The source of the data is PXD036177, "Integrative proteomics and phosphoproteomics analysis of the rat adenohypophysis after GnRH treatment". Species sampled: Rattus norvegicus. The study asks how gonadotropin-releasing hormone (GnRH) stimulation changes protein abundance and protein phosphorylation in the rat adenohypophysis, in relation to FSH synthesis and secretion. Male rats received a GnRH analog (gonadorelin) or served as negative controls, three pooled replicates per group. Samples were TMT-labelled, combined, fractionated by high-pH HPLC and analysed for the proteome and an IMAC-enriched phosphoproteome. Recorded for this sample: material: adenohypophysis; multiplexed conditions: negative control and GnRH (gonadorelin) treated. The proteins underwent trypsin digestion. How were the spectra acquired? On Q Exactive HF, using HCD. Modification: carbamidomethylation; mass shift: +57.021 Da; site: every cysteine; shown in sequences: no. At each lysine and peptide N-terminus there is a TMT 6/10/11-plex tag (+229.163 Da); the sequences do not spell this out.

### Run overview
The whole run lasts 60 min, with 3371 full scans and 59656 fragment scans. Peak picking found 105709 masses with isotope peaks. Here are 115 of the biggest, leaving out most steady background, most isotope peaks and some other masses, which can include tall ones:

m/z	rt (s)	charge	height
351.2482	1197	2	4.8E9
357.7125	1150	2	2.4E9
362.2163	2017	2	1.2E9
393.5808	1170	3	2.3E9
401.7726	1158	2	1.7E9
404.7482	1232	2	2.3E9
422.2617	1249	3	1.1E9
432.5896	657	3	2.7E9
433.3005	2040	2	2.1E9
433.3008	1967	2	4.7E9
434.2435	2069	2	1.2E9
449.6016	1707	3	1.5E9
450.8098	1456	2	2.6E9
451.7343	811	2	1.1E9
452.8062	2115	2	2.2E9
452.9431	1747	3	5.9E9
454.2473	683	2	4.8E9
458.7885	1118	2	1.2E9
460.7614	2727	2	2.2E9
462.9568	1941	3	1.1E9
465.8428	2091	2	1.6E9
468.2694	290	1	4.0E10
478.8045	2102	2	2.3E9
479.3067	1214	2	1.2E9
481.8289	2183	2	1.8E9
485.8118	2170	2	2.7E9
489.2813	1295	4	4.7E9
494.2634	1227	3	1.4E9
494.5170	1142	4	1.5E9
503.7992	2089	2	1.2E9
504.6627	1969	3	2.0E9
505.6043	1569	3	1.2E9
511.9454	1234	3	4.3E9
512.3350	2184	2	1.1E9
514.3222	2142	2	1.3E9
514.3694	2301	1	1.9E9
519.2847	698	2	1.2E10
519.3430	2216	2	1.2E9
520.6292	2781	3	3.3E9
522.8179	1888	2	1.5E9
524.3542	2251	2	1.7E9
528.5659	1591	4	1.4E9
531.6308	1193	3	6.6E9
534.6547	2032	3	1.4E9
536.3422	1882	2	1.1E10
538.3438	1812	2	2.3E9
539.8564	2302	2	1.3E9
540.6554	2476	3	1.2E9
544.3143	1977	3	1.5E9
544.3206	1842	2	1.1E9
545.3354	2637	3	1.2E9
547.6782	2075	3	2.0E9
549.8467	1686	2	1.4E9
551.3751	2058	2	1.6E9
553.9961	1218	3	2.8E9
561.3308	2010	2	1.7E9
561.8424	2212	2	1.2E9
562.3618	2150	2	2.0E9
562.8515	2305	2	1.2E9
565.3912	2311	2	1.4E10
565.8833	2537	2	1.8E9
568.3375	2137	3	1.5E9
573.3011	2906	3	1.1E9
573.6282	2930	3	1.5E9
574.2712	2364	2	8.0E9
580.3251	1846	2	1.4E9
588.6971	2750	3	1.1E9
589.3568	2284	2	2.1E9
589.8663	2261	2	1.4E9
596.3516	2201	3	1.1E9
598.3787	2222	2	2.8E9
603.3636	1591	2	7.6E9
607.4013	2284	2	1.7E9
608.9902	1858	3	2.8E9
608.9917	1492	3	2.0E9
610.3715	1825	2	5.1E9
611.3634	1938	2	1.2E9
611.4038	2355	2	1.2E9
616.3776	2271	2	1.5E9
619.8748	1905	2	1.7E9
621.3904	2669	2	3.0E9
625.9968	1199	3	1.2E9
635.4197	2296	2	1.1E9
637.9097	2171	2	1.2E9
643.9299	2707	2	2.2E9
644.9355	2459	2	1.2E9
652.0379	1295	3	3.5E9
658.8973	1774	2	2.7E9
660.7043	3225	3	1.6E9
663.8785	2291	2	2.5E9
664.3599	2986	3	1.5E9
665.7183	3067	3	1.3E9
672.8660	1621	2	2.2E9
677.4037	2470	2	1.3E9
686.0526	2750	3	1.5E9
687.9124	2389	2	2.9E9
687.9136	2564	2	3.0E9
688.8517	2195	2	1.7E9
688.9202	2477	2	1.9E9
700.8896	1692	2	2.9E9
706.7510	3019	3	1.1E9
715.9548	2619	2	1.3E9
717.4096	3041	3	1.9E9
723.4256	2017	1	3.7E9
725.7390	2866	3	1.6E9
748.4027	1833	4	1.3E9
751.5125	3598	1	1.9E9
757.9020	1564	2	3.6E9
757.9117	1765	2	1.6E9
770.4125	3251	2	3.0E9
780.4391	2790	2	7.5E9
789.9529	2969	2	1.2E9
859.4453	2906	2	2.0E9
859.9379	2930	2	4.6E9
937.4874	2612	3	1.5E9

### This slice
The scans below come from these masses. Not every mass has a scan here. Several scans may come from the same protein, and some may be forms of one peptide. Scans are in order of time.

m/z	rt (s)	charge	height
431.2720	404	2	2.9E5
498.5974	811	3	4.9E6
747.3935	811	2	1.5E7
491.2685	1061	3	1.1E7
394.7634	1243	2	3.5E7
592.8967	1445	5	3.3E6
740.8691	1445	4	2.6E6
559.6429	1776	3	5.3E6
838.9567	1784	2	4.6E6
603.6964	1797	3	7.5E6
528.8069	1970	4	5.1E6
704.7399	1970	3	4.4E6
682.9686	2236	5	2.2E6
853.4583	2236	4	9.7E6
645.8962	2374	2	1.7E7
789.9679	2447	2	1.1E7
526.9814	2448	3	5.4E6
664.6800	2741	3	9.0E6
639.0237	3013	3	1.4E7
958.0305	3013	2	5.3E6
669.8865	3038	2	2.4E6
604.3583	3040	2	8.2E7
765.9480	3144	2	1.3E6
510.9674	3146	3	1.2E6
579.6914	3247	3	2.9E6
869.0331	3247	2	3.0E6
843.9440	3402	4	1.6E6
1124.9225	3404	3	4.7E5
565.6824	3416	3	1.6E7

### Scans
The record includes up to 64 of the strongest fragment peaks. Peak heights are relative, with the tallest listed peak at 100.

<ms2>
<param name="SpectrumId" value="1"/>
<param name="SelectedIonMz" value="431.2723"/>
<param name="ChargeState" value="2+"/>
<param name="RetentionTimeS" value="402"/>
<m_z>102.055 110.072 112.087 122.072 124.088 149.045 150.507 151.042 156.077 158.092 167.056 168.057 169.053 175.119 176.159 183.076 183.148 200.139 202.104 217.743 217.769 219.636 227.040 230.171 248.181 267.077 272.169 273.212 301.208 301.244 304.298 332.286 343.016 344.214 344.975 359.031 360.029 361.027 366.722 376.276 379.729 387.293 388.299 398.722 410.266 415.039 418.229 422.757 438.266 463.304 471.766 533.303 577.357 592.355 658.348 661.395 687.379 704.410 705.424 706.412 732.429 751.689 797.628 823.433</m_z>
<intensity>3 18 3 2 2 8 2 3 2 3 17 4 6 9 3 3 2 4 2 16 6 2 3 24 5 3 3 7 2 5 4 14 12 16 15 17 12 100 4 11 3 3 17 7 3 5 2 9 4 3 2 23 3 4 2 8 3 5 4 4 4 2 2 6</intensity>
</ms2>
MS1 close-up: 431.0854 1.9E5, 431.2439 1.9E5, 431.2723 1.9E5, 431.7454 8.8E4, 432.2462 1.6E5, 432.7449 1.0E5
Candidates, best first: no peptide assigned

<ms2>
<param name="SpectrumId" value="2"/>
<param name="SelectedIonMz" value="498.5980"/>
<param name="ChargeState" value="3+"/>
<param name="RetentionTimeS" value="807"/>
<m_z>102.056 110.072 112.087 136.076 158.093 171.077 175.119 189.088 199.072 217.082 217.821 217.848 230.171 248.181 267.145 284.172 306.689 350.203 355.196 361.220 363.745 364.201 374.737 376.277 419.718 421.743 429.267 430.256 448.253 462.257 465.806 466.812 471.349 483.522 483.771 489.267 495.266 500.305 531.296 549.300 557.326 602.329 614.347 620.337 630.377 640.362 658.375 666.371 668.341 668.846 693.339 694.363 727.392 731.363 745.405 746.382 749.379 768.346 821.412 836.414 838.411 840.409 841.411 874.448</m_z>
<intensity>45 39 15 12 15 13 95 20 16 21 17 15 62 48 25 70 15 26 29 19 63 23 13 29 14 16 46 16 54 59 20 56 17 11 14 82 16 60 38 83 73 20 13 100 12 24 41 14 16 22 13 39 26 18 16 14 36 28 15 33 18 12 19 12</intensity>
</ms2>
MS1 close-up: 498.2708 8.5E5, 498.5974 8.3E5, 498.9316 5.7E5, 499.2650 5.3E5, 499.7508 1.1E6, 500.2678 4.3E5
Candidates, best first:
1. AGAAGTSEATSSVR	firm, 99%
Source protein: Basal cell adhesion molecule (Bcam, Q9ESS6)
Ion assignments: [(620.34, "y(6)+"), (175.12, "y(1)+"), (549.30, "y(5)+"), (557.33, "b(5)+"), (230.17, "intact tag"), (500.31, "b(4)+"), (448.25, "y(4)+"), (429.27, "b(3)+"), (102.06, "Imm-E"), (658.38, "b(6)+"), (749.38, "y(7)+"), (836.41, "y(8)+"), (727.39, "b(7)-H2O+"), (640.36, "b(6)-H2O+"), (217.08, "internal SE"), (602.33, "y(6)-H2O+"), (189.09, "internal TS"), (361.22, "y(3)+"), (731.36, "y(7)-H2O+"), (745.41, "b(7)+"), (199.07, "internal SE-H2O"), (112.09, "Imm-R-NH3"), (158.09, "y(1)-NH3+"), (171.08, "internal TS-H2O"), (874.45, "b(8)+"), (630.38, "a(6)+")]

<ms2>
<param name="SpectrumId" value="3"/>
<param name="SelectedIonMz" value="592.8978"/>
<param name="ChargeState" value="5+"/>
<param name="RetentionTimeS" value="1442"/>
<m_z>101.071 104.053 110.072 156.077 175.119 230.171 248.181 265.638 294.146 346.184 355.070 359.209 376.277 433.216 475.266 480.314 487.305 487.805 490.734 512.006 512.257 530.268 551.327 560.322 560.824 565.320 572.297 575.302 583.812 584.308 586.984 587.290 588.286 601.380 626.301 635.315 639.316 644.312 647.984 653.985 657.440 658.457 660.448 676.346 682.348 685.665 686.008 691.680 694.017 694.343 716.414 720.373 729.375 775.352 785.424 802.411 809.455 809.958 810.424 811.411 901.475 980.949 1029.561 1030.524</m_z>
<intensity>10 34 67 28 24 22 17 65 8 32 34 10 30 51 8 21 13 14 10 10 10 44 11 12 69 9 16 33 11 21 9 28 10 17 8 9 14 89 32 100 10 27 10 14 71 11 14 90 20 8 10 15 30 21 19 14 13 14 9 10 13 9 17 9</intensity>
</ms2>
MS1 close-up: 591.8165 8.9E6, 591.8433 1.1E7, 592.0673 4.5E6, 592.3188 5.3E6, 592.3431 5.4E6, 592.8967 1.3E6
Candidates, best first:
1. EPELSHSGSERPEHTGLLMGGPSGGGR	good, 90%
Source protein: Basal cell adhesion molecule (Bcam, Q9ESS6)
Ion assignments: [(653.99, "b(16)+++"), (691.68, "b(17)+++"), (644.31, "y(8)+"), (110.07, "Imm-H"), (265.64, "y(6)++"), (433.22, "y(5)+"), (530.27, "y(6)+"), (104.05, "Imm-M"), (346.18, "y(4)+"), (729.38, "b(18)+++"), (587.29, "y(7)+"), (175.12, "y(1)+"), (230.17, "intact tag"), (775.35, "y(9)+"), (785.42, "b(5)+"), (359.21, "b(1)+"), (512.26, "y(6)-H2O+"), (635.32, "internal PEHTGL"), (626.30, "y(8)-H2O+"), (294.15, "y(7)++")]

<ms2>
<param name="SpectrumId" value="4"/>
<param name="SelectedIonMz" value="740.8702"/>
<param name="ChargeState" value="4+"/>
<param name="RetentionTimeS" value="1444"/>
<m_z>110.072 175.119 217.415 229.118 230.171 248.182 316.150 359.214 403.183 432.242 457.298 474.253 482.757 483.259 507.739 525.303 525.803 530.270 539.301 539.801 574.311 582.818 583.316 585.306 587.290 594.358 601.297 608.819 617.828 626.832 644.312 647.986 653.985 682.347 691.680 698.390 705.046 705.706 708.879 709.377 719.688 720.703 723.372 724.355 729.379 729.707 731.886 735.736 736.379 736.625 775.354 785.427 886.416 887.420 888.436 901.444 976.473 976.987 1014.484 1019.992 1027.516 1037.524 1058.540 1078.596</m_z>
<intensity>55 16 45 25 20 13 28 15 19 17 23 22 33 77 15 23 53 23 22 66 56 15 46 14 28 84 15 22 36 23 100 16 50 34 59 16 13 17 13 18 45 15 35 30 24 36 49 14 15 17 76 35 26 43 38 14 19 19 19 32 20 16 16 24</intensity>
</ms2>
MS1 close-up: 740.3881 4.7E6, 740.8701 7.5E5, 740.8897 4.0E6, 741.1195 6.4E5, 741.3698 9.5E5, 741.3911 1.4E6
Same neutral mass as scan 3, at another charge and at about the same time. The peaks in common include scan 3's b(16)+++, b(17)+++, b(18)+++, y(1)+, y(6)+, y(7)+, y(8)+ and y(9)+.
Candidates, best first:
1. EPELSHSGSERPEHTGLLMGGPSGGGR	firm, 99%
Source protein: Basal cell adhesion molecule (Bcam, Q9ESS6)
Ion assignments: [(644.31, "y(8)+"), (775.35, "y(9)+"), (691.68, "b(17)+++"), (110.07, "Imm-H"), (653.99, "b(16)+++"), (888.44, "y(10)+"), (729.71, "b(18)+++ isotope"), (785.43, "b(5)+"), (1019.99, "y(21)++"), (587.29, "y(7)+"), (729.38, "b(18)+++"), (530.27, "y(6)+"), (230.17, "intact tag"), (976.47, "y(20)++"), (1058.54, "y(12)+"), (175.12, "y(1)+"), (698.39, "b(4)+"), (601.30, "b(14)+++"), (359.21, "b(1)+"), (585.31, "b(3)+"), (901.44, "b(14)++")]

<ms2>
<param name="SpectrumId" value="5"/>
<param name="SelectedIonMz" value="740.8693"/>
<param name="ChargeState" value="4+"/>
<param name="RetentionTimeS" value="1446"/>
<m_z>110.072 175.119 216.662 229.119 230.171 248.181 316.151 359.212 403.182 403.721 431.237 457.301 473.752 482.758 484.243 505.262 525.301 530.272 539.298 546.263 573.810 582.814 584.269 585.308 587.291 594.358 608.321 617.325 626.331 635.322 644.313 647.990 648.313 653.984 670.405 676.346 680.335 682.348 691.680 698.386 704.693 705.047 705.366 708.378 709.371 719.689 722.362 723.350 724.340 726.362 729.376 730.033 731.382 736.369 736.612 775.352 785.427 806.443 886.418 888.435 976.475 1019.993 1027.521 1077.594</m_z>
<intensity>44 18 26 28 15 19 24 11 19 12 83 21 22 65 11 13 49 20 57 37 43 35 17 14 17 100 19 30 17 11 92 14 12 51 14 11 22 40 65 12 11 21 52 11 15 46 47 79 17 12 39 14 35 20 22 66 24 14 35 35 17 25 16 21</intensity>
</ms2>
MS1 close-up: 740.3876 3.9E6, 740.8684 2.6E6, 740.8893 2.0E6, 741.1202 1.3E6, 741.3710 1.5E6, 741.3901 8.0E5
The same precursor as scan 4 and at about the same time. Shared peaks include that scan's y(1)+, y(6)+, y(7)+, y(8)+, y(9)+, y(10)+, y(20)++ and y(21)++.
Candidates, best first:
1. EPELSHSGSERPEHTGLLMGGPSGGGR	firm, 99%
Source protein: Basal cell adhesion molecule (Bcam, Q9ESS6)
Ion assignments: [(644.31, "y(8)+"), (775.35, "y(9)+"), (691.68, "b(17)+++"), (653.98, "b(16)+++"), (110.07, "Imm-H"), (729.38, "b(18)+++"), (888.44, "y(10)+"), (1019.99, "y(21)++"), (785.43, "b(5)+"), (680.34, "y(21)+++"), (736.61, "precursor-NH3++++"), (736.37, "precursor-H2O++++"), (530.27, "y(6)+"), (175.12, "y(1)+"), (587.29, "y(7)+"), (976.48, "y(20)++"), (230.17, "intact tag"), (585.31, "b(3)+"), (505.26, "b(7)++"), (359.21, "b(1)+")]

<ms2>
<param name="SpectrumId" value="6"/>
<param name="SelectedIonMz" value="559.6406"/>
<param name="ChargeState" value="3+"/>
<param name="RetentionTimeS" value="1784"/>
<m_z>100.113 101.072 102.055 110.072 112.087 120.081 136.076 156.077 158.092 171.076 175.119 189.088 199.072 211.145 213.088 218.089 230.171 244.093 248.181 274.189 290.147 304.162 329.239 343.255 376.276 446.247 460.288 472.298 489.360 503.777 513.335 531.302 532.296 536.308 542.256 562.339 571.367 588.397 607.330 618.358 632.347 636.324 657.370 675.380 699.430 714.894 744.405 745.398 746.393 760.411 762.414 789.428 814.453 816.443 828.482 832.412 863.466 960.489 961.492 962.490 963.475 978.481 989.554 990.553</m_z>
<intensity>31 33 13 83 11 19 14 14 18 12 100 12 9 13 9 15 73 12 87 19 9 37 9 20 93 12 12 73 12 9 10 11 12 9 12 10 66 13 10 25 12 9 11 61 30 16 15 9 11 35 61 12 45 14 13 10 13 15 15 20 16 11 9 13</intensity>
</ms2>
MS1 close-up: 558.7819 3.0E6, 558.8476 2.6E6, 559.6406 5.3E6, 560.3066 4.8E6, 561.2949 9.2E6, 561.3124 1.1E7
Candidates, best first:
1. IEVQDTSGGTTALR	firm, 99%
Source protein: DNA damage-binding protein 1 (Ddb1, Q9ESW0)
Ion assignments: [(175.12, "y(1)+"), (230.17, "intact tag"), (472.30, "b(2)+"), (571.37, "b(3)+"), (675.38, "y(7)+"), (762.41, "y(8)+"), (814.45, "b(5)+"), (101.07, "Imm-Q"), (699.43, "b(4)+"), (618.36, "y(6)+"), (343.26, "b(1)+"), (158.09, "y(1)-NH3+"), (744.41, "y(8)-H2O+"), (863.47, "y(9)+"), (102.06, "Imm-E"), (460.29, "y(4)+"), (978.48, "y(10)+"), (112.09, "Imm-R-NH3"), (657.37, "y(7)-H2O+")]

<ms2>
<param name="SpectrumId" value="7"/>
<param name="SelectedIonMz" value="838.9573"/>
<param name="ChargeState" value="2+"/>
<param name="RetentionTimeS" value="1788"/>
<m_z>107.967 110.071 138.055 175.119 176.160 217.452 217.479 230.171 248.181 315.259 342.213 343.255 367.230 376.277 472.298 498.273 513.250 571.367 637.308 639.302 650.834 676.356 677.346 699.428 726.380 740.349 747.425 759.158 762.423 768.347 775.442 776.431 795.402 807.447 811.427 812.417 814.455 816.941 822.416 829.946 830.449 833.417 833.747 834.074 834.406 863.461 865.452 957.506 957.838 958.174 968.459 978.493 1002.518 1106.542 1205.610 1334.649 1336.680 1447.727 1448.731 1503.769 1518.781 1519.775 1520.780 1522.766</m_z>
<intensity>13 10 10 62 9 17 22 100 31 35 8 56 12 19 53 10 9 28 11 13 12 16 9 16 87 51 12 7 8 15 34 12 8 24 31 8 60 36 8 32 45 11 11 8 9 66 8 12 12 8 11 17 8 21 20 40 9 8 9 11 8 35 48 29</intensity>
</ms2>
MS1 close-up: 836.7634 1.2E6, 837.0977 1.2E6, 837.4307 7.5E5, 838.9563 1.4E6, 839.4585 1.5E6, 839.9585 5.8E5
Same neutral mass as scan 6, at another charge and at about the same time. The peaks in common include scan 6's b(2)+, b(3)+, b(4)+, b(5)+, y(1)+, y(8)+, y(9)+ and y(10)+.
Candidates, best first:
1. IEVQDTSGGTTALR	firm, 99%
Source protein: DNA damage-binding protein 1 (Ddb1, Q9ESW0)
Ion assignments: [(230.17, "intact tag"), (863.46, "y(9)+"), (175.12, "y(1)+"), (814.46, "b(5)+"), (343.26, "b(1)+"), (472.30, "b(2)+"), (830.45, "precursor-NH3++"), (1334.65, "y(13)+"), (315.26, "a(1)+"), (829.95, "precursor-H2O++"), (571.37, "b(3)+"), (1106.54, "y(11)+"), (1205.61, "y(12)+"), (978.49, "y(10)+"), (699.43, "b(4)+"), (1002.52, "b(7)+"), (762.42, "y(8)+"), (342.21, "y(3)-NH3+")]

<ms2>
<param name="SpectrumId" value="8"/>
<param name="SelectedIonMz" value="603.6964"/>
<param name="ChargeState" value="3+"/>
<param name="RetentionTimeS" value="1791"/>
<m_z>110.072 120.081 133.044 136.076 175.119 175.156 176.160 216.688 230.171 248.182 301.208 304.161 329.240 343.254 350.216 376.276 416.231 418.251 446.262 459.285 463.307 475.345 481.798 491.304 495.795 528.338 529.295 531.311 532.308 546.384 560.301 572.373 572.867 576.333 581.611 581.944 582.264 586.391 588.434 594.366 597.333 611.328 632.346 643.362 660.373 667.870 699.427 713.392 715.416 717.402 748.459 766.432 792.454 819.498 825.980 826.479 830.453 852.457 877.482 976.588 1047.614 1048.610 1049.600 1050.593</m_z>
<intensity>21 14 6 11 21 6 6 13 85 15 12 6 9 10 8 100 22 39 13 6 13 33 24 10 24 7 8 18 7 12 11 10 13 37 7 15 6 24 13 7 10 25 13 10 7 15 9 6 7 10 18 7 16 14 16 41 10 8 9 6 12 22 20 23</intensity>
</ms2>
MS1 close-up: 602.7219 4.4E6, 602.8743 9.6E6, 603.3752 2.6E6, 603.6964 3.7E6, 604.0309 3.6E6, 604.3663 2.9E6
Candidates, best first:
1. KCSGVACLVK	firm, 99%
Source protein: Actin nucleation-promoting factor WASL (Wasl, O08816)
Ion assignments: [(376.28, "y(1)+"), (230.17, "intact tag"), (475.35, "y(2)+"), (611.33, "b(7)++"), (495.80, "b(5)++"), (531.31, "b(6)++"), (748.46, "y(4)+"), (667.87, "b(8)++"), (819.50, "y(5)+"), (446.26, "b(4)++"), (588.43, "y(3)+"), (717.40, "b(9)++"), (133.04, "Imm-C(cam)")]

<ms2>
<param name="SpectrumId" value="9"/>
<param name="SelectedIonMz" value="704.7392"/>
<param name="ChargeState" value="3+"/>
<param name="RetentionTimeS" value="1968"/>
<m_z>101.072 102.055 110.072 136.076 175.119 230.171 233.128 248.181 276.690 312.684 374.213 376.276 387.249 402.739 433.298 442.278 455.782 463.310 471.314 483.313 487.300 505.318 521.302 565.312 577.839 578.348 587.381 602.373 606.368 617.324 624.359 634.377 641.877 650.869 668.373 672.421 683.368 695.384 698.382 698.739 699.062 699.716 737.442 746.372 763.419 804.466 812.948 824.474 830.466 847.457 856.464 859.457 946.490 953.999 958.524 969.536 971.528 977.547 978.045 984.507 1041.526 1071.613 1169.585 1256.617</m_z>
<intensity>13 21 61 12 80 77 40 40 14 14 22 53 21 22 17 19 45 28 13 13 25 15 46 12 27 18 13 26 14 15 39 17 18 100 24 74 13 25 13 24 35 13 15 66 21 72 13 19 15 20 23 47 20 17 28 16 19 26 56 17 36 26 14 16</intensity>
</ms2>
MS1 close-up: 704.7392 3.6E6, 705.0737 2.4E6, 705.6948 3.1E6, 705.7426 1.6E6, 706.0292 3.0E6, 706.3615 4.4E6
Candidates, best first:
1. GKEHMIQNEVSILR	firm, 99%
Source protein: Serine/threonine-protein kinase DCLK1 (Dclk1, A0A8I5ZWQ8)
Ion assignments: [(175.12, "y(1)+"), (230.17, "intact tag"), (110.07, "Imm-H"), (521.30, "b(5)++"), (455.78, "b(4)++"), (699.06, "precursor-NH3+++"), (958.52, "y(8)+"), (577.84, "b(6)++"), (1071.61, "y(9)+"), (698.74, "precursor-H2O+++"), (856.46, "b(11)++"), (387.25, "b(3)++"), (763.42, "b(9)++"), (102.06, "Imm-E"), (847.46, "b(11)-H2O++"), (641.88, "b(7)++"), (969.54, "b(13)++"), (830.47, "y(7)+"), (812.95, "b(10)++"), (101.07, "Imm-Q"), (587.38, "y(5)+")]
Further peaks fit a co-eluting peptide: INCELSQGCSLHLAQR, 3+, precursor 705.70. Ions: y(3)+ 374.21, y(4)+ 487.30, b(3)+ 617.32, y(5)+ 624.36, y(6)+ 737.44, b(4)+ 746.37, y(7)+ 824.47, b(5)+ 859.46, b(6)+ 946.49, y(8)+ 984.51, y(9)+ 1041.53, y(10)+ 1169.59, y(11)+ 1256.62

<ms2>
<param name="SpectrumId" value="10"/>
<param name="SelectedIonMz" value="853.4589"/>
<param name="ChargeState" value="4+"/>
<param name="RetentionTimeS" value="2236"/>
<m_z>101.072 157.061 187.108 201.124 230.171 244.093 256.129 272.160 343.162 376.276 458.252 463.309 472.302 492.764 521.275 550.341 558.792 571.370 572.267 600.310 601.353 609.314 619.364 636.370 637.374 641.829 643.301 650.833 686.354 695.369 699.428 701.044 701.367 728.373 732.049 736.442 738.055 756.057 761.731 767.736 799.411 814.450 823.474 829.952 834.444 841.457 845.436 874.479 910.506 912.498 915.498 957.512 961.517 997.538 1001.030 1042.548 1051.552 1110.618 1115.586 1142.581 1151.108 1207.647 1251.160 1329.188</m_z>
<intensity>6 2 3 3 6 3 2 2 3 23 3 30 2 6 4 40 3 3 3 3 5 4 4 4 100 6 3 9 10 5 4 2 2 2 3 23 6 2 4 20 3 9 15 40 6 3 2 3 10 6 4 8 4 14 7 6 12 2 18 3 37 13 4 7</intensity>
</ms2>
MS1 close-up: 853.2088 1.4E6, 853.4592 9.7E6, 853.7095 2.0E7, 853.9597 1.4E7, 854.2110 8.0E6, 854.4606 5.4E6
Compared with scan 7, the neutral mass is about 1733.91 Da heavier. Shared peaks include scan 7's b(2)+, b(3)+, b(4)+ and b(5)+.
Candidates, best first:
1. IEVQDTSGGTTALRPSASTQALSSSVSSSK	firm, 99%
Source protein: DNA damage-binding protein 1 (Ddb1, Q9ESW0)
Ion assignments: [(637.37, "y(4)+"), (829.95, "b(14)++"), (550.34, "y(3)+"), (1151.11, "b(21)++"), (463.31, "y(2)+"), (736.44, "y(5)+"), (376.28, "y(1)+"), (1115.59, "b(20)++"), (823.47, "y(6)+"), (997.54, "y(8)+"), (1207.65, "b(22)++"), (1051.55, "b(19)++"), (910.51, "y(7)+"), (814.45, "b(5)+"), (957.51, "b(17)++"), (1329.19, "b(25)-H2O++"), (1001.03, "b(18)++"), (1042.55, "b(19)-H2O++"), (230.17, "intact tag"), (101.07, "Imm-Q"), (619.36, "y(4)-H2O+"), (915.50, "b(6)+"), (1251.16, "b(23)++"), (699.43, "b(4)+"), (571.37, "b(3)+"), (343.16, "internal VQD"), (572.27, "internal PSASTQ"), (244.09, "internal QD"), (201.12, "internal LS"), (1142.58, "b(21)-NH3++"), (187.11, "internal SV"), (1110.62, "y(9)+"), (272.16, "internal ALS"), (256.13, "internal PSA"), (472.30, "b(2)+")]

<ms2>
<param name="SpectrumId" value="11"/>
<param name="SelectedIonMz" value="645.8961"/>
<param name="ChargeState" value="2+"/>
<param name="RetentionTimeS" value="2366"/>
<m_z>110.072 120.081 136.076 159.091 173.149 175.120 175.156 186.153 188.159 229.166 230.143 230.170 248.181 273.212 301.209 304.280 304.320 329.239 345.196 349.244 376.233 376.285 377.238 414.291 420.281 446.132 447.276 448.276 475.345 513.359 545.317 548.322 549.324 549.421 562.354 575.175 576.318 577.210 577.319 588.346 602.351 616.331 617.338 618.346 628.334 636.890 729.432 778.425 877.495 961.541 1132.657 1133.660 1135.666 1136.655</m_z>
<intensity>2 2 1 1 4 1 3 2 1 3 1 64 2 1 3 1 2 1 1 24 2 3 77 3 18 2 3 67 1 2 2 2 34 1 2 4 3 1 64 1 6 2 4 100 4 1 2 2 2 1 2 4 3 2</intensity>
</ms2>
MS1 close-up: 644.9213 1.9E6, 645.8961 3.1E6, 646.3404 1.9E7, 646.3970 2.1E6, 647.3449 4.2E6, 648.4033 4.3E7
Candidates, best first:
1. ALVSEWK	good, 90%
Source protein: DNA damage-binding protein 1 (Ddb1, Q9ESW0)
Ion assignments: [(230.17, "intact tag"), (301.21, "b(1)+"), (414.29, "b(2)+"), (778.43, "y(4)+"), (513.36, "b(3)+"), (562.35, "y(2)+"), (877.50, "y(5)+"), (729.43, "b(5)+"), (273.21, "a(1)+"), (159.09, "Imm-W"), (636.89, "precursor-H2O++")]

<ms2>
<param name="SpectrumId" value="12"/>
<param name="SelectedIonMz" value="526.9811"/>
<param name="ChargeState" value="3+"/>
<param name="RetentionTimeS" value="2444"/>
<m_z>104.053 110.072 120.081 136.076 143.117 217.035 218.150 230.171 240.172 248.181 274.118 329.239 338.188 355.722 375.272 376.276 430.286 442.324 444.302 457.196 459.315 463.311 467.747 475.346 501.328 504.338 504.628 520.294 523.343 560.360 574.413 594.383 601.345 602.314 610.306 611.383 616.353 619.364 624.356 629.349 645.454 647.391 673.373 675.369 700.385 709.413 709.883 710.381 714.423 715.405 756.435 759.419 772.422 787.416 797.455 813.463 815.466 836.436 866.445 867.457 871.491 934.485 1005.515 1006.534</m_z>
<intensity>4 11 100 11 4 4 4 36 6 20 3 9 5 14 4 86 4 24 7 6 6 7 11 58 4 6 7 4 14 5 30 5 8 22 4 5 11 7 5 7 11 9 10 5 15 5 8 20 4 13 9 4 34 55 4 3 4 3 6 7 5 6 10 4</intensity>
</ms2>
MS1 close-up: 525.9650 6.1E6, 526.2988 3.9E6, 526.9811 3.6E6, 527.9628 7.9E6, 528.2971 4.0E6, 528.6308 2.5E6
Candidates, best first:
1. TIGDGNFAVVK	firm, 99%
Source protein: Serine/threonine-protein kinase DCLK1 (Dclk1, A0A8I5ZWQ8)
Ion assignments: [(120.08, "Imm-F"), (376.28, "y(1)+"), (475.35, "y(2)+"), (787.42, "b(6)+"), (230.17, "intact tag"), (574.41, "y(3)+"), (645.45, "y(4)+"), (616.35, "b(4)+"), (673.37, "b(5)+"), (1005.52, "b(8)+"), (444.30, "b(2)+"), (934.49, "b(7)+"), (501.33, "b(3)+"), (759.42, "a(6)+")]

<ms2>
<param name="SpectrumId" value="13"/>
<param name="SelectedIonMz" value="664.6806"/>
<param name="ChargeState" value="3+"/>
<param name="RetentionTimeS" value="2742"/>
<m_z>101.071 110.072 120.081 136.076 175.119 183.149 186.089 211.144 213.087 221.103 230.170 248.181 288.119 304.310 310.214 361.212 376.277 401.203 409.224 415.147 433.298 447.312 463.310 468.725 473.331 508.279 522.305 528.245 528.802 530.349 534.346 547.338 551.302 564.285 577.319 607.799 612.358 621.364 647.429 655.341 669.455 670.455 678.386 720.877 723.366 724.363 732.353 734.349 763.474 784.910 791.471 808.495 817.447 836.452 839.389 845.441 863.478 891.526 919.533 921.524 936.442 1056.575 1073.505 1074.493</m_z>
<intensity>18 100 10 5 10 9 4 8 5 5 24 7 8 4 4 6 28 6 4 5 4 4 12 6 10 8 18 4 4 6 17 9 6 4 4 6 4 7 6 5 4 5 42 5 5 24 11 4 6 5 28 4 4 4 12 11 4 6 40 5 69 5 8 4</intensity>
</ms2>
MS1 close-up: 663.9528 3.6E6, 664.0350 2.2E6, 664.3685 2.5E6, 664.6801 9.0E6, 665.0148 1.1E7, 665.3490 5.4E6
Candidates, best first:
1. MFLGIQHPDSDISFR	firm, 99%
Source protein: 25/26-hydroxycholesterol 7alpha-hydroxylase (Cyp7b1, A6IHA6)
Ion assignments: [(110.07, "Imm-H"), (936.44, "y(8)+"), (678.39, "b(4)+"), (919.53, "b(6)+"), (791.47, "b(5)+"), (230.17, "intact tag"), (724.36, "y(6)+"), (522.31, "y(4)+"), (101.07, "Imm-Q"), (839.39, "y(7)+"), (120.08, "Imm-F"), (175.12, "y(1)+"), (1073.51, "y(9)+"), (508.28, "b(2)+"), (621.36, "b(3)+"), (361.21, "b(1)+"), (468.73, "y(8)++"), (763.47, "a(5)+"), (1056.58, "b(7)+"), (415.15, "internal PDSD"), (213.09, "internal PD"), (528.80, "b(7)++"), (577.32, "b(8)++"), (528.25, "y(9)-H2O++"), (409.22, "y(3)+")]

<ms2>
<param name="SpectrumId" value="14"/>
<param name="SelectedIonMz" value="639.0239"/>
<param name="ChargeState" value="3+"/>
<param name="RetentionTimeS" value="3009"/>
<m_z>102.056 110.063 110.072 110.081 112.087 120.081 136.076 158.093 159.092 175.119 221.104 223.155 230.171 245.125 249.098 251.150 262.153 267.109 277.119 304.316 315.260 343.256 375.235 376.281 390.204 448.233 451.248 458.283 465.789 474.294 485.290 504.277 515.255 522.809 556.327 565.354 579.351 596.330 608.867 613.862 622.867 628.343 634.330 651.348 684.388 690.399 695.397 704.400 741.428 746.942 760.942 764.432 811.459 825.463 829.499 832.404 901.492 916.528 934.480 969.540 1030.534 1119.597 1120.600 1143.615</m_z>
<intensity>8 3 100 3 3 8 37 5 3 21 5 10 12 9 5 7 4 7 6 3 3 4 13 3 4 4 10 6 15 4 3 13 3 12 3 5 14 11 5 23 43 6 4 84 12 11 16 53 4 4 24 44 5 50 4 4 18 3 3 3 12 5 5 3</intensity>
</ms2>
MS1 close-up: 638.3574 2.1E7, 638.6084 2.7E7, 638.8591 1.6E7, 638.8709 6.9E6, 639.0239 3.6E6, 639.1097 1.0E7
Candidates, best first:
1. SPAAQYVDLLLNPER	good, 90%
Source protein: Endoplasmic reticulum oxidoreductase 1 beta (Ero1b, A0A8I6A3H1)
Ion assignments: [(136.08, "Imm-Y"), (175.12, "y(1)+"), (230.17, "intact tag"), (684.39, "b(5)+"), (102.06, "Imm-E"), (628.34, "y(5)+"), (158.09, "y(1)-NH3+"), (741.43, "y(6)+"), (112.09, "Imm-R-NH3"), (485.29, "b(3)+"), (556.33, "b(4)+"), (515.26, "y(4)+"), (969.54, "y(8)+")]

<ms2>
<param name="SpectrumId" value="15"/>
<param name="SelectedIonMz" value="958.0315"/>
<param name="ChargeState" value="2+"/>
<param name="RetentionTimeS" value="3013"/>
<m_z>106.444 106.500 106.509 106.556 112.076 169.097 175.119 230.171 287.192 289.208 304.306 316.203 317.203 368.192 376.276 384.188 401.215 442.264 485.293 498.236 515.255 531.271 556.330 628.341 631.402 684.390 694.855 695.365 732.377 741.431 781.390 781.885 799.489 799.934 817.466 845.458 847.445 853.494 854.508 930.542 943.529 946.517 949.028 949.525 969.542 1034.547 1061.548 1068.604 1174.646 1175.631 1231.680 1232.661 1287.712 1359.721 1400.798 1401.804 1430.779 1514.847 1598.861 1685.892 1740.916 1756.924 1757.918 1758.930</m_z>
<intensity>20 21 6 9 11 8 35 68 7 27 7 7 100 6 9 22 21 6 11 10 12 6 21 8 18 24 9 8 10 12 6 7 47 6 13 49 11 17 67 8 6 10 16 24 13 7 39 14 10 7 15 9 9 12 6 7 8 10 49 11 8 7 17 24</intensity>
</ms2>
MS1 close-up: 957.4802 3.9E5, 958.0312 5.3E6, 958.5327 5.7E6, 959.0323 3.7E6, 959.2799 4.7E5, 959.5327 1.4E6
The same neutral mass as scan 14, in a different charge state and at about the same time. Shared peaks include that scan's b(3)+, b(4)+, b(5)+, y(1)+, y(4)+, y(5)+, y(6)+ and y(8)+.
Candidates, best first:
1. SPAAQYVDLLLNPER	firm, 99%
Source protein: Endoplasmic reticulum oxidoreductase 1 beta (Ero1b, A0A8I6A3H1)
Ion assignments: [(317.20, "b(1)+"), (230.17, "intact tag"), (854.51, "y(7)+"), (1598.86, "y(14)+"), (1061.55, "b(8)+"), (175.12, "y(1)+"), (289.21, "a(1)+"), (949.53, "precursor-NH3++"), (684.39, "b(5)+"), (384.19, "y(3)-NH3+"), (401.22, "y(3)+"), (556.33, "b(4)+"), (949.03, "precursor-H2O++"), (1231.68, "y(10)+"), (1068.60, "y(9)+"), (969.54, "y(8)+"), (1359.72, "y(11)+"), (515.26, "y(4)+"), (741.43, "y(6)+"), (485.29, "b(3)+"), (847.45, "b(6)+"), (498.24, "y(4)-NH3+"), (946.52, "b(7)+"), (1514.85, "b(12)+"), (1174.65, "b(9)+"), (1287.71, "b(10)+"), (169.10, "internal PA"), (628.34, "y(5)+"), (1430.78, "y(12)+"), (1740.92, "b(14)+"), (1401.80, "b(11)+ isotope"), (799.93, "y(14)++"), (1400.80, "b(11)+"), (368.19, "internal PAAQ")]

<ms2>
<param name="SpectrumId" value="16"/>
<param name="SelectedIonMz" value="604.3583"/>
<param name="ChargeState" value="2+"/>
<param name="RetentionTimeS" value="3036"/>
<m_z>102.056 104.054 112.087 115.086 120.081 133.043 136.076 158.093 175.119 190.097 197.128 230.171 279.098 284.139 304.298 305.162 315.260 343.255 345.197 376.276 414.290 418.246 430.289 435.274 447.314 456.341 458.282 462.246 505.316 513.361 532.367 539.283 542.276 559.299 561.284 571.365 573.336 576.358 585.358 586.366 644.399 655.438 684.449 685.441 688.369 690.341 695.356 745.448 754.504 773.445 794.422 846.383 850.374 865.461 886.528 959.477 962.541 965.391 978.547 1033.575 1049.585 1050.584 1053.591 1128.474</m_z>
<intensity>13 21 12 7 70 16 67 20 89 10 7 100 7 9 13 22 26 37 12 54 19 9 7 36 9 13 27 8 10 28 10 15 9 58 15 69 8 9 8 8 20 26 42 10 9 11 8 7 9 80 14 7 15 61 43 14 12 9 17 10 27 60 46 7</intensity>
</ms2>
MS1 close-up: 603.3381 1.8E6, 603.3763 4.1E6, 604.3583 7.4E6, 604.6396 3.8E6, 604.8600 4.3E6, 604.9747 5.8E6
Candidates, best first:
1. IAVMELFR	firm, 99%
Source protein: DNA damage-binding protein 1 (Ddb1, Q9ESW0)
Ion assignments: [(230.17, "intact tag"), (175.12, "y(1)+"), (773.45, "b(5)+"), (120.08, "Imm-F"), (865.46, "y(7)+"), (886.53, "b(6)+"), (343.26, "b(1)+"), (435.27, "y(3)+"), (513.36, "b(3)+"), (315.26, "a(1)+"), (305.16, "y(2)-NH3+"), (104.05, "Imm-M"), (158.09, "y(1)-NH3+"), (644.40, "b(4)+"), (414.29, "b(2)+"), (794.42, "y(6)+"), (102.06, "Imm-E"), (112.09, "Imm-R-NH3"), (418.25, "y(3)-NH3+"), (695.36, "y(5)+"), (745.45, "a(5)+")]

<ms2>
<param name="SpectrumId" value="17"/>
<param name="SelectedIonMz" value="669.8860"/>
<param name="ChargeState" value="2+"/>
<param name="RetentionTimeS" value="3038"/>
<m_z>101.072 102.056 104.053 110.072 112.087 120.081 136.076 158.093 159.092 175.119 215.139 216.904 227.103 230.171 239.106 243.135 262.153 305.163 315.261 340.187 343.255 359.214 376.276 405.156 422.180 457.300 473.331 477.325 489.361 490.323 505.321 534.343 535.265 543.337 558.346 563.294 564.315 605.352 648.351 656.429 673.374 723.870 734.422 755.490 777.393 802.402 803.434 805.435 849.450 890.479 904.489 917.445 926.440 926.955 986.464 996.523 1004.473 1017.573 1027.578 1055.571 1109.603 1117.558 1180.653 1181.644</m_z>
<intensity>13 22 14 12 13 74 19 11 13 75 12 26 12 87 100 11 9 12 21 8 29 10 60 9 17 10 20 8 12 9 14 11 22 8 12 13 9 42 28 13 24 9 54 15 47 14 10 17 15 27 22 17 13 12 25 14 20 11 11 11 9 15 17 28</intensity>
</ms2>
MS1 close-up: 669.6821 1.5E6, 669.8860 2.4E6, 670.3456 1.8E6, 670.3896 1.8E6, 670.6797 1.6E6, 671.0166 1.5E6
Candidates, best first:
1. IFN(+0.98)AEVLFR	firm, 99%
Source protein: Developmentally-regulated GTP-binding protein 2 (Drg2, A6HF46)
Ion assignments: [(230.17, "intact tag"), (175.12, "y(1)+"), (120.08, "Imm-F"), (734.42, "y(6)+"), (605.35, "b(3)+"), (343.26, "b(1)+"), (102.06, "Imm-E"), (904.49, "b(6)+"), (315.26, "a(1)+"), (805.44, "b(5)+"), (849.45, "y(7)+"), (996.52, "y(8)+"), (112.09, "Imm-R-NH3"), (305.16, "y(2)-NH3+"), (534.34, "y(4)+"), (158.09, "y(1)-NH3+"), (1017.57, "b(7)+"), (490.32, "b(2)+")]

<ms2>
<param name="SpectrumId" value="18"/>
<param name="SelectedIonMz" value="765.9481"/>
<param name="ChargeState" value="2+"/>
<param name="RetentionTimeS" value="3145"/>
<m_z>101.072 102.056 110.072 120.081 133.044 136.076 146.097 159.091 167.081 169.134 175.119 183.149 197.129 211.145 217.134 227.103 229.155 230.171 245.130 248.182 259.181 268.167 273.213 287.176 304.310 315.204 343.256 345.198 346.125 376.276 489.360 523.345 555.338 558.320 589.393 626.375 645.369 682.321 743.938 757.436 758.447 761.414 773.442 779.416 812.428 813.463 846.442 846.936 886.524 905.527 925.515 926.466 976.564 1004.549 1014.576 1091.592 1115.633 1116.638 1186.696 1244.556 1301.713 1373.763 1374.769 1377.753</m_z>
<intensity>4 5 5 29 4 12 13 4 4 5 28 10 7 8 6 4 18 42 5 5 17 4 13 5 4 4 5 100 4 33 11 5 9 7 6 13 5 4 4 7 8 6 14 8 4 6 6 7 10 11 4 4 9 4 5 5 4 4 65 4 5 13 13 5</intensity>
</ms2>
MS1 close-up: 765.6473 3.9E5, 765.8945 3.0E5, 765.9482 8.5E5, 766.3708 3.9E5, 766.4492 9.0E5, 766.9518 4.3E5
Candidates, best first:
1. DPLAFLQTLQR	firm, 99%
Source protein: 25/26-hydroxycholesterol 7alpha-hydroxylase (Cyp7b1, A6IHA6)
Ion assignments: [(345.20, "b(1)+"), (1186.70, "y(10)+"), (230.17, "intact tag"), (120.08, "Imm-F"), (175.12, "y(1)+"), (773.44, "b(5)+"), (626.38, "b(4)+"), (905.53, "y(7)+"), (183.15, "internal PL-CO"), (886.52, "b(6)+"), (976.56, "y(8)+"), (555.34, "b(3)+"), (758.45, "y(6)+"), (211.15, "internal PL"), (757.44, "precursor-NH3++"), (645.37, "y(5)+"), (1014.58, "b(7)+"), (1116.64, "b(8)+ isotope"), (101.07, "Imm-Q"), (1115.63, "b(8)+")]

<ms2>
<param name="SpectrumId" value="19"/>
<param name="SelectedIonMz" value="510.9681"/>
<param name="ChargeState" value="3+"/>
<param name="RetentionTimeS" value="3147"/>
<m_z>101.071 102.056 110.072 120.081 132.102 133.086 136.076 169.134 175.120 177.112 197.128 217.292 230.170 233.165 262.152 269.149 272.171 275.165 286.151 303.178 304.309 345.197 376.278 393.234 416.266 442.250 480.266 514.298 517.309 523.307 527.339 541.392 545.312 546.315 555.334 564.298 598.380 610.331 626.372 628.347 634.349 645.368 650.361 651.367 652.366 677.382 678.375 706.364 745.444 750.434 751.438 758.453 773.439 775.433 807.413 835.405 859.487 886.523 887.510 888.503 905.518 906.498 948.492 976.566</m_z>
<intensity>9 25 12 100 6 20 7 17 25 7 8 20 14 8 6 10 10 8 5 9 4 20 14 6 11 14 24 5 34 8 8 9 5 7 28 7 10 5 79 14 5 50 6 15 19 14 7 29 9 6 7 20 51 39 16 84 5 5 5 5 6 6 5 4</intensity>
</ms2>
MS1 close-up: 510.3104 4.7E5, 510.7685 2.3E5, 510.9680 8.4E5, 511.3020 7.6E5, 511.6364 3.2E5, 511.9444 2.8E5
The same neutral mass as scan 18, in a different charge state and at about the same time. Recurring here: scan 18's b(4)+, b(5)+, b(6)+, y(1)+, y(5)+, y(6)+, y(7)+ and y(8)+.
Candidates, best first:
1. DPLAFLQTLQR	firm, 99%
Source protein: 25/26-hydroxycholesterol 7alpha-hydroxylase (Cyp7b1, A6IHA6)
Ion assignments: [(120.08, "Imm-F"), (626.37, "b(4)+"), (773.44, "b(5)+"), (645.37, "y(5)+"), (517.31, "y(4)+"), (555.33, "b(3)+"), (175.12, "y(1)+"), (480.27, "y(8)-NH3++"), (345.20, "b(1)+"), (758.45, "y(6)+"), (628.35, "y(5)-NH3+"), (230.17, "intact tag"), (442.25, "b(2)+"), (416.27, "y(3)+"), (598.38, "a(4)+"), (101.07, "Imm-Q"), (303.18, "y(2)+"), (745.44, "a(5)+"), (527.34, "a(3)+"), (905.52, "y(7)+"), (286.15, "y(2)-NH3+"), (886.52, "b(6)+"), (887.51, "y(7)-H2O+"), (976.57, "y(8)+")]

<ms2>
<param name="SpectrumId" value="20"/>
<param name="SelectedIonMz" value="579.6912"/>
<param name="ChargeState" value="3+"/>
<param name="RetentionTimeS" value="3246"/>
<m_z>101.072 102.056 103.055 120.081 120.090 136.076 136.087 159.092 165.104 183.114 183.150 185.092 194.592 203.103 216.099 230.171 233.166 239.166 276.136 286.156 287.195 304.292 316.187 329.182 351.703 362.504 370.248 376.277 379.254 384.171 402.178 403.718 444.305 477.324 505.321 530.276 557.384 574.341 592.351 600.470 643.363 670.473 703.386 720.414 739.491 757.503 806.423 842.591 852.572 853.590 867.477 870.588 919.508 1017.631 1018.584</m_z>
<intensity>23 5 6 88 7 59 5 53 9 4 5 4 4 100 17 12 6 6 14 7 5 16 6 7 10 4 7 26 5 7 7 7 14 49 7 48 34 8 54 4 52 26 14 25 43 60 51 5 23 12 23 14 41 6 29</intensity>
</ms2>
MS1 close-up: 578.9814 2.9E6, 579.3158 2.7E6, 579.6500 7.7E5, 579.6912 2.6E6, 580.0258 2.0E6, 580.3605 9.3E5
Candidates, best first:
1. TLLLSIFQDTK	firm, 99%
Source protein: Endoplasmic reticulum oxidoreductase 1 beta (Ero1b, A0A8I6A3H1)
Ion assignments: [(120.08, "Imm-F"), (757.50, "b(5)+"), (592.35, "y(3)+"), (477.32, "y(2)+"), (739.49, "b(5)-H2O+"), (557.38, "b(3)+"), (376.28, "y(1)+"), (670.47, "b(4)+"), (720.41, "y(4)+"), (852.57, "b(6)-H2O+"), (867.48, "y(5)+"), (101.07, "Imm-Q"), (703.39, "y(4)-NH3+"), (444.31, "b(2)+"), (276.14, "internal FQ"), (870.59, "b(6)+"), (230.17, "intact tag"), (351.70, "y(4)-H2O++"), (574.34, "y(3)-H2O+"), (239.17, "y(2)++"), (842.59, "a(6)+")]

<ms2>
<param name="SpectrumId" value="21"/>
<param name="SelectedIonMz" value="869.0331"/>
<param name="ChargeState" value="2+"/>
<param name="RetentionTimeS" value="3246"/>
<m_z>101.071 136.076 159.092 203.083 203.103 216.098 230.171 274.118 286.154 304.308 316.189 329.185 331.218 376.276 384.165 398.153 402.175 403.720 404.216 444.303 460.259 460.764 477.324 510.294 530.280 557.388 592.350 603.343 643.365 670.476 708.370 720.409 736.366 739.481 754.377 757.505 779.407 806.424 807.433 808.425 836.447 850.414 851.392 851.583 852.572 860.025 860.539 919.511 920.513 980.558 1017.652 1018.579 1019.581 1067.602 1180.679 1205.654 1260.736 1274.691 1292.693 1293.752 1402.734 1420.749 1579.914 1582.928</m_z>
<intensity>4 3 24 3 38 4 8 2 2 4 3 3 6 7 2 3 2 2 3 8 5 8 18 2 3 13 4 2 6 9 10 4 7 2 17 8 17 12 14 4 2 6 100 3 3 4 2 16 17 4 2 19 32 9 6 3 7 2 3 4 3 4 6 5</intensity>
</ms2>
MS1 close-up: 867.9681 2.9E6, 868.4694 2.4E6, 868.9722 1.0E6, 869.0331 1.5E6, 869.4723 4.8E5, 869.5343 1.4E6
The same neutral mass as scan 20, in a different charge state and at about the same time. Recurring here: scan 20's b(2)+, b(3)+, b(4)+, b(5)+, y(1)+, y(2)+, y(3)+ and y(4)+.
Candidates, best first:
1. TLLLSIFQDTK	firm, 99%
Source protein: Endoplasmic reticulum oxidoreductase 1 beta (Ero1b, A0A8I6A3H1)
Ion assignments: [(477.32, "y(2)+"), (557.39, "b(3)+"), (1067.60, "y(7)+"), (670.48, "b(4)+"), (444.30, "b(2)+"), (230.17, "intact tag"), (757.51, "b(5)+"), (1260.74, "b(9)+"), (376.28, "y(1)+"), (1180.68, "y(8)+"), (331.22, "b(1)+"), (592.35, "y(3)+"), (101.07, "Imm-Q"), (980.56, "y(6)+"), (1293.75, "y(9)+"), (720.41, "y(4)+"), (860.03, "precursor-H2O++"), (852.57, "b(6)-H2O+"), (1017.65, "b(7)+")]

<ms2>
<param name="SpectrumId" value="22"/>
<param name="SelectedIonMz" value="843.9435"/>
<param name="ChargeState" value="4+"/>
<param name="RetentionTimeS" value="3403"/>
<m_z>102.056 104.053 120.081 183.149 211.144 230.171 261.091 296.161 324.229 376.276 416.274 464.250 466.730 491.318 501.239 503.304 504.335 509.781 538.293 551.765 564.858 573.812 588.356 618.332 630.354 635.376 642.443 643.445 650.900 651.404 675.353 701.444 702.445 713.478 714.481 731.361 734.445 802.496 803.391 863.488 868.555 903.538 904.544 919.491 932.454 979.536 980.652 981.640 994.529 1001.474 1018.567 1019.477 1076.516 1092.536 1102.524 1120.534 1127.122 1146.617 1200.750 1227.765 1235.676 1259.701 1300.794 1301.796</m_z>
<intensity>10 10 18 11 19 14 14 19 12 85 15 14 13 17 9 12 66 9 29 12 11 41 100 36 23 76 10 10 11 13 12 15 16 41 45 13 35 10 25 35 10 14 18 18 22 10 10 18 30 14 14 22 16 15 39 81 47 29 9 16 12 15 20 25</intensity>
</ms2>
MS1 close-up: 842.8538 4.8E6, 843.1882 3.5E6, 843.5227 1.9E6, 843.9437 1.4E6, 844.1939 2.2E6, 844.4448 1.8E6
Candidates, best first:
1. SVSDGQESTPPTPAPTSGIVGALMEVMQK	firm, 99%
Source protein: Actin nucleation-promoting factor WASL (Wasl, O08816)
Ion assignments: [(376.28, "y(1)+"), (1120.53, "b(9)+"), (635.38, "y(3)+"), (504.34, "y(2)+"), (1127.12, "y(20)++"), (1102.52, "b(9)-H2O+"), (618.33, "b(4)+"), (734.45, "y(4)+"), (863.49, "y(5)+"), (994.53, "y(6)+"), (932.45, "b(7)+"), (296.16, "internal TPP"), (1092.54, "a(9)+"), (416.27, "b(2)+"), (261.09, "internal ME"), (230.17, "intact tag"), (1001.47, "b(8)-H2O+"), (464.25, "internal PPTPA"), (675.35, "b(5)+"), (503.30, "b(3)+"), (1235.68, "y(9)+"), (102.06, "Imm-E"), (979.54, "y(17)++"), (104.05, "Imm-M")]
Further peaks fit a co-eluting peptide: VVTIAPGLFATPLLTTLPDK, 3+, precursor 842.52. Ions: y(3)+ 588.36, b(4)+ 642.44, y(4)+ 701.44, b(5)+ 713.48, y(6)+ 903.54

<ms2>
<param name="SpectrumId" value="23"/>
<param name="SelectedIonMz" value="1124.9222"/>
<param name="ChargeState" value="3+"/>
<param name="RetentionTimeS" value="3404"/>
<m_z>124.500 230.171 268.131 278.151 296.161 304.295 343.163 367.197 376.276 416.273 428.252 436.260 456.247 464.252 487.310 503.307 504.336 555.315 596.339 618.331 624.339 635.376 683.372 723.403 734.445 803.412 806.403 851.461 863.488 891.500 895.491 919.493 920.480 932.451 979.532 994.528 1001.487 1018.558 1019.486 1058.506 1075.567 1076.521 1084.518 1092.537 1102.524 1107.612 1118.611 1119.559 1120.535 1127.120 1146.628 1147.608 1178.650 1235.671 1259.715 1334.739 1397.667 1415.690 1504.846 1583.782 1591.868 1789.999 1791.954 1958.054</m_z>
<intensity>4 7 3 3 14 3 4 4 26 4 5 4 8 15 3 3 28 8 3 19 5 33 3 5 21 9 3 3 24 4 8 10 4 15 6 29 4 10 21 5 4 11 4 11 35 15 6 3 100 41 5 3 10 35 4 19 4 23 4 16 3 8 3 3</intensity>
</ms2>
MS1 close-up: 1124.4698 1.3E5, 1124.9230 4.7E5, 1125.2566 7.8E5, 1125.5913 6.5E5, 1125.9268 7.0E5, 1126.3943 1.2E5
The same neutral mass as scan 22, at another charge and at about the same time. The peaks in common include scan 22's y(2)+, y(3)+, y(4)+, y(5)+, y(6)+, y(9)+, y(17)++ and y(20)++.
Candidates, best first:
1. SVSDGQESTPPTPAPTSGIVGALMEVMQK	firm, 99%
Source protein: Actin nucleation-promoting factor WASL (Wasl, O08816)
Ion assignments: [(1120.54, "b(9)+"), (1127.12, "y(20)++"), (1102.52, "b(9)-H2O+"), (1235.67, "y(9)+"), (635.38, "y(3)+"), (994.53, "y(6)+"), (504.34, "y(2)+"), (376.28, "y(1)+"), (863.49, "y(5)+"), (1415.69, "b(12)+"), (1019.49, "b(8)+"), (734.45, "y(4)+"), (1334.74, "y(10)+"), (618.33, "b(4)+"), (1583.78, "b(14)+"), (932.45, "b(7)+"), (1107.61, "y(7)+"), (464.25, "internal PPTPA"), (296.16, "internal TPP"), (1092.54, "a(9)+"), (1178.65, "y(8)+"), (803.41, "b(6)+"), (555.32, "internal PTSGIV"), (456.25, "internal PTSGI"), (895.49, "y(15)++"), (230.17, "intact tag"), (979.53, "y(17)++"), (1118.61, "y(20)-NH3++"), (343.16, "internal PTSG"), (1504.85, "y(12)+"), (416.27, "b(2)+"), (367.20, "internal PTPA"), (1397.67, "b(12)-H2O+"), (1591.87, "y(13)+"), (1958.05, "y(17)+"), (278.15, "internal TPP-H2O"), (503.31, "b(3)+"), (487.31, "y(2)-NH3+")]

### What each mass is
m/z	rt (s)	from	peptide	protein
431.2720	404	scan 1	unknown	-
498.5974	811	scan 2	AGAAGTSEATSSVR	Bcam
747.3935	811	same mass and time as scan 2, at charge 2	AGAAGTSEATSSVR	Bcam
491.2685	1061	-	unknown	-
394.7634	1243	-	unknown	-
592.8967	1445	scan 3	EPELSHSGSERPEHTGLLMGGPSGGGR	Bcam
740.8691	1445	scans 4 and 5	EPELSHSGSERPEHTGLLMGGPSGGGR	Bcam
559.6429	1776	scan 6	IEVQDTSGGTTALR	Ddb1
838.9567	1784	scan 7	IEVQDTSGGTTALR	Ddb1
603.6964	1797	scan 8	KCSGVACLVK	Wasl
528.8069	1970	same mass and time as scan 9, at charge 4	GKEHMIQNEVSILR	Dclk1
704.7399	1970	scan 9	GKEHMIQNEVSILR	Dclk1
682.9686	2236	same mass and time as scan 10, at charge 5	IEVQDTSGGTTALRPSASTQALSSSVSSSK	Ddb1
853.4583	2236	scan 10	IEVQDTSGGTTALRPSASTQALSSSVSSSK	Ddb1
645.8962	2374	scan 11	ALVSEWK	Ddb1
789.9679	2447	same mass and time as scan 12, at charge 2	TIGDGNFAVVK	Dclk1
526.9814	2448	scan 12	TIGDGNFAVVK	Dclk1
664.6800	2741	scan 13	MFLGIQHPDSDISFR	Cyp7b1
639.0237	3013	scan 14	SPAAQYVDLLLNPER	Ero1b
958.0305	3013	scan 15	SPAAQYVDLLLNPER	Ero1b
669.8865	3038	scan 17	IFN(+0.98)AEVLFR	Drg2
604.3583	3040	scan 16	IAVMELFR	Ddb1
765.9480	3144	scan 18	DPLAFLQTLQR	Cyp7b1
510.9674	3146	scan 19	DPLAFLQTLQR	Cyp7b1
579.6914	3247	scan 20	TLLLSIFQDTK	Ero1b
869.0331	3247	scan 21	TLLLSIFQDTK	Ero1b
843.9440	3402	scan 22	SVSDGQESTPPTPAPTSGIVGALMEVMQK	Wasl
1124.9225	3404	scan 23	SVSDGQESTPPTPAPTSGIVGALMEVMQK	Wasl
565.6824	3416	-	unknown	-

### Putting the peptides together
- Scans 2, 3, 4 and 5: 2 peptides of Basal cell adhesion molecule (Bcam, Q9ESS6). These scans cover residues 123-136 and 588-614 of its 624 residues.
- Scans 6, 7, 10, 11 and 16: 4 peptides of DNA damage-binding protein 1 (Ddb1, Q9ESW0). These scans cover residues 61-68, 485-491 and 740-769 of its 1140 residues.
- Scans 8, 22 and 23: 2 peptides of Actin nucleation-promoting factor WASL (Wasl, O08816). These scans cover residues 57-66 and 445-473 of its 501 residues.
- Scans 9 and 12: 2 peptides of Serine/threonine-protein kinase DCLK1 (Dclk1, A0A8I5ZWQ8). These scans cover residues 411-421 and 444-457 of its 756 residues.
- Scans 13, 18 and 19: 2 peptides of 25/26-hydroxycholesterol 7alpha-hydroxylase (Cyp7b1, A6IHA6). These scans cover residues 63-73 and 485-499 of its 507 residues.
- Scans 14, 15, 20 and 21: 2 peptides of Endoplasmic reticulum oxidoreductase 1 beta (Ero1b, A0A8I6A3H1). These scans cover residues 172-186 and 341-351 of its 493 residues.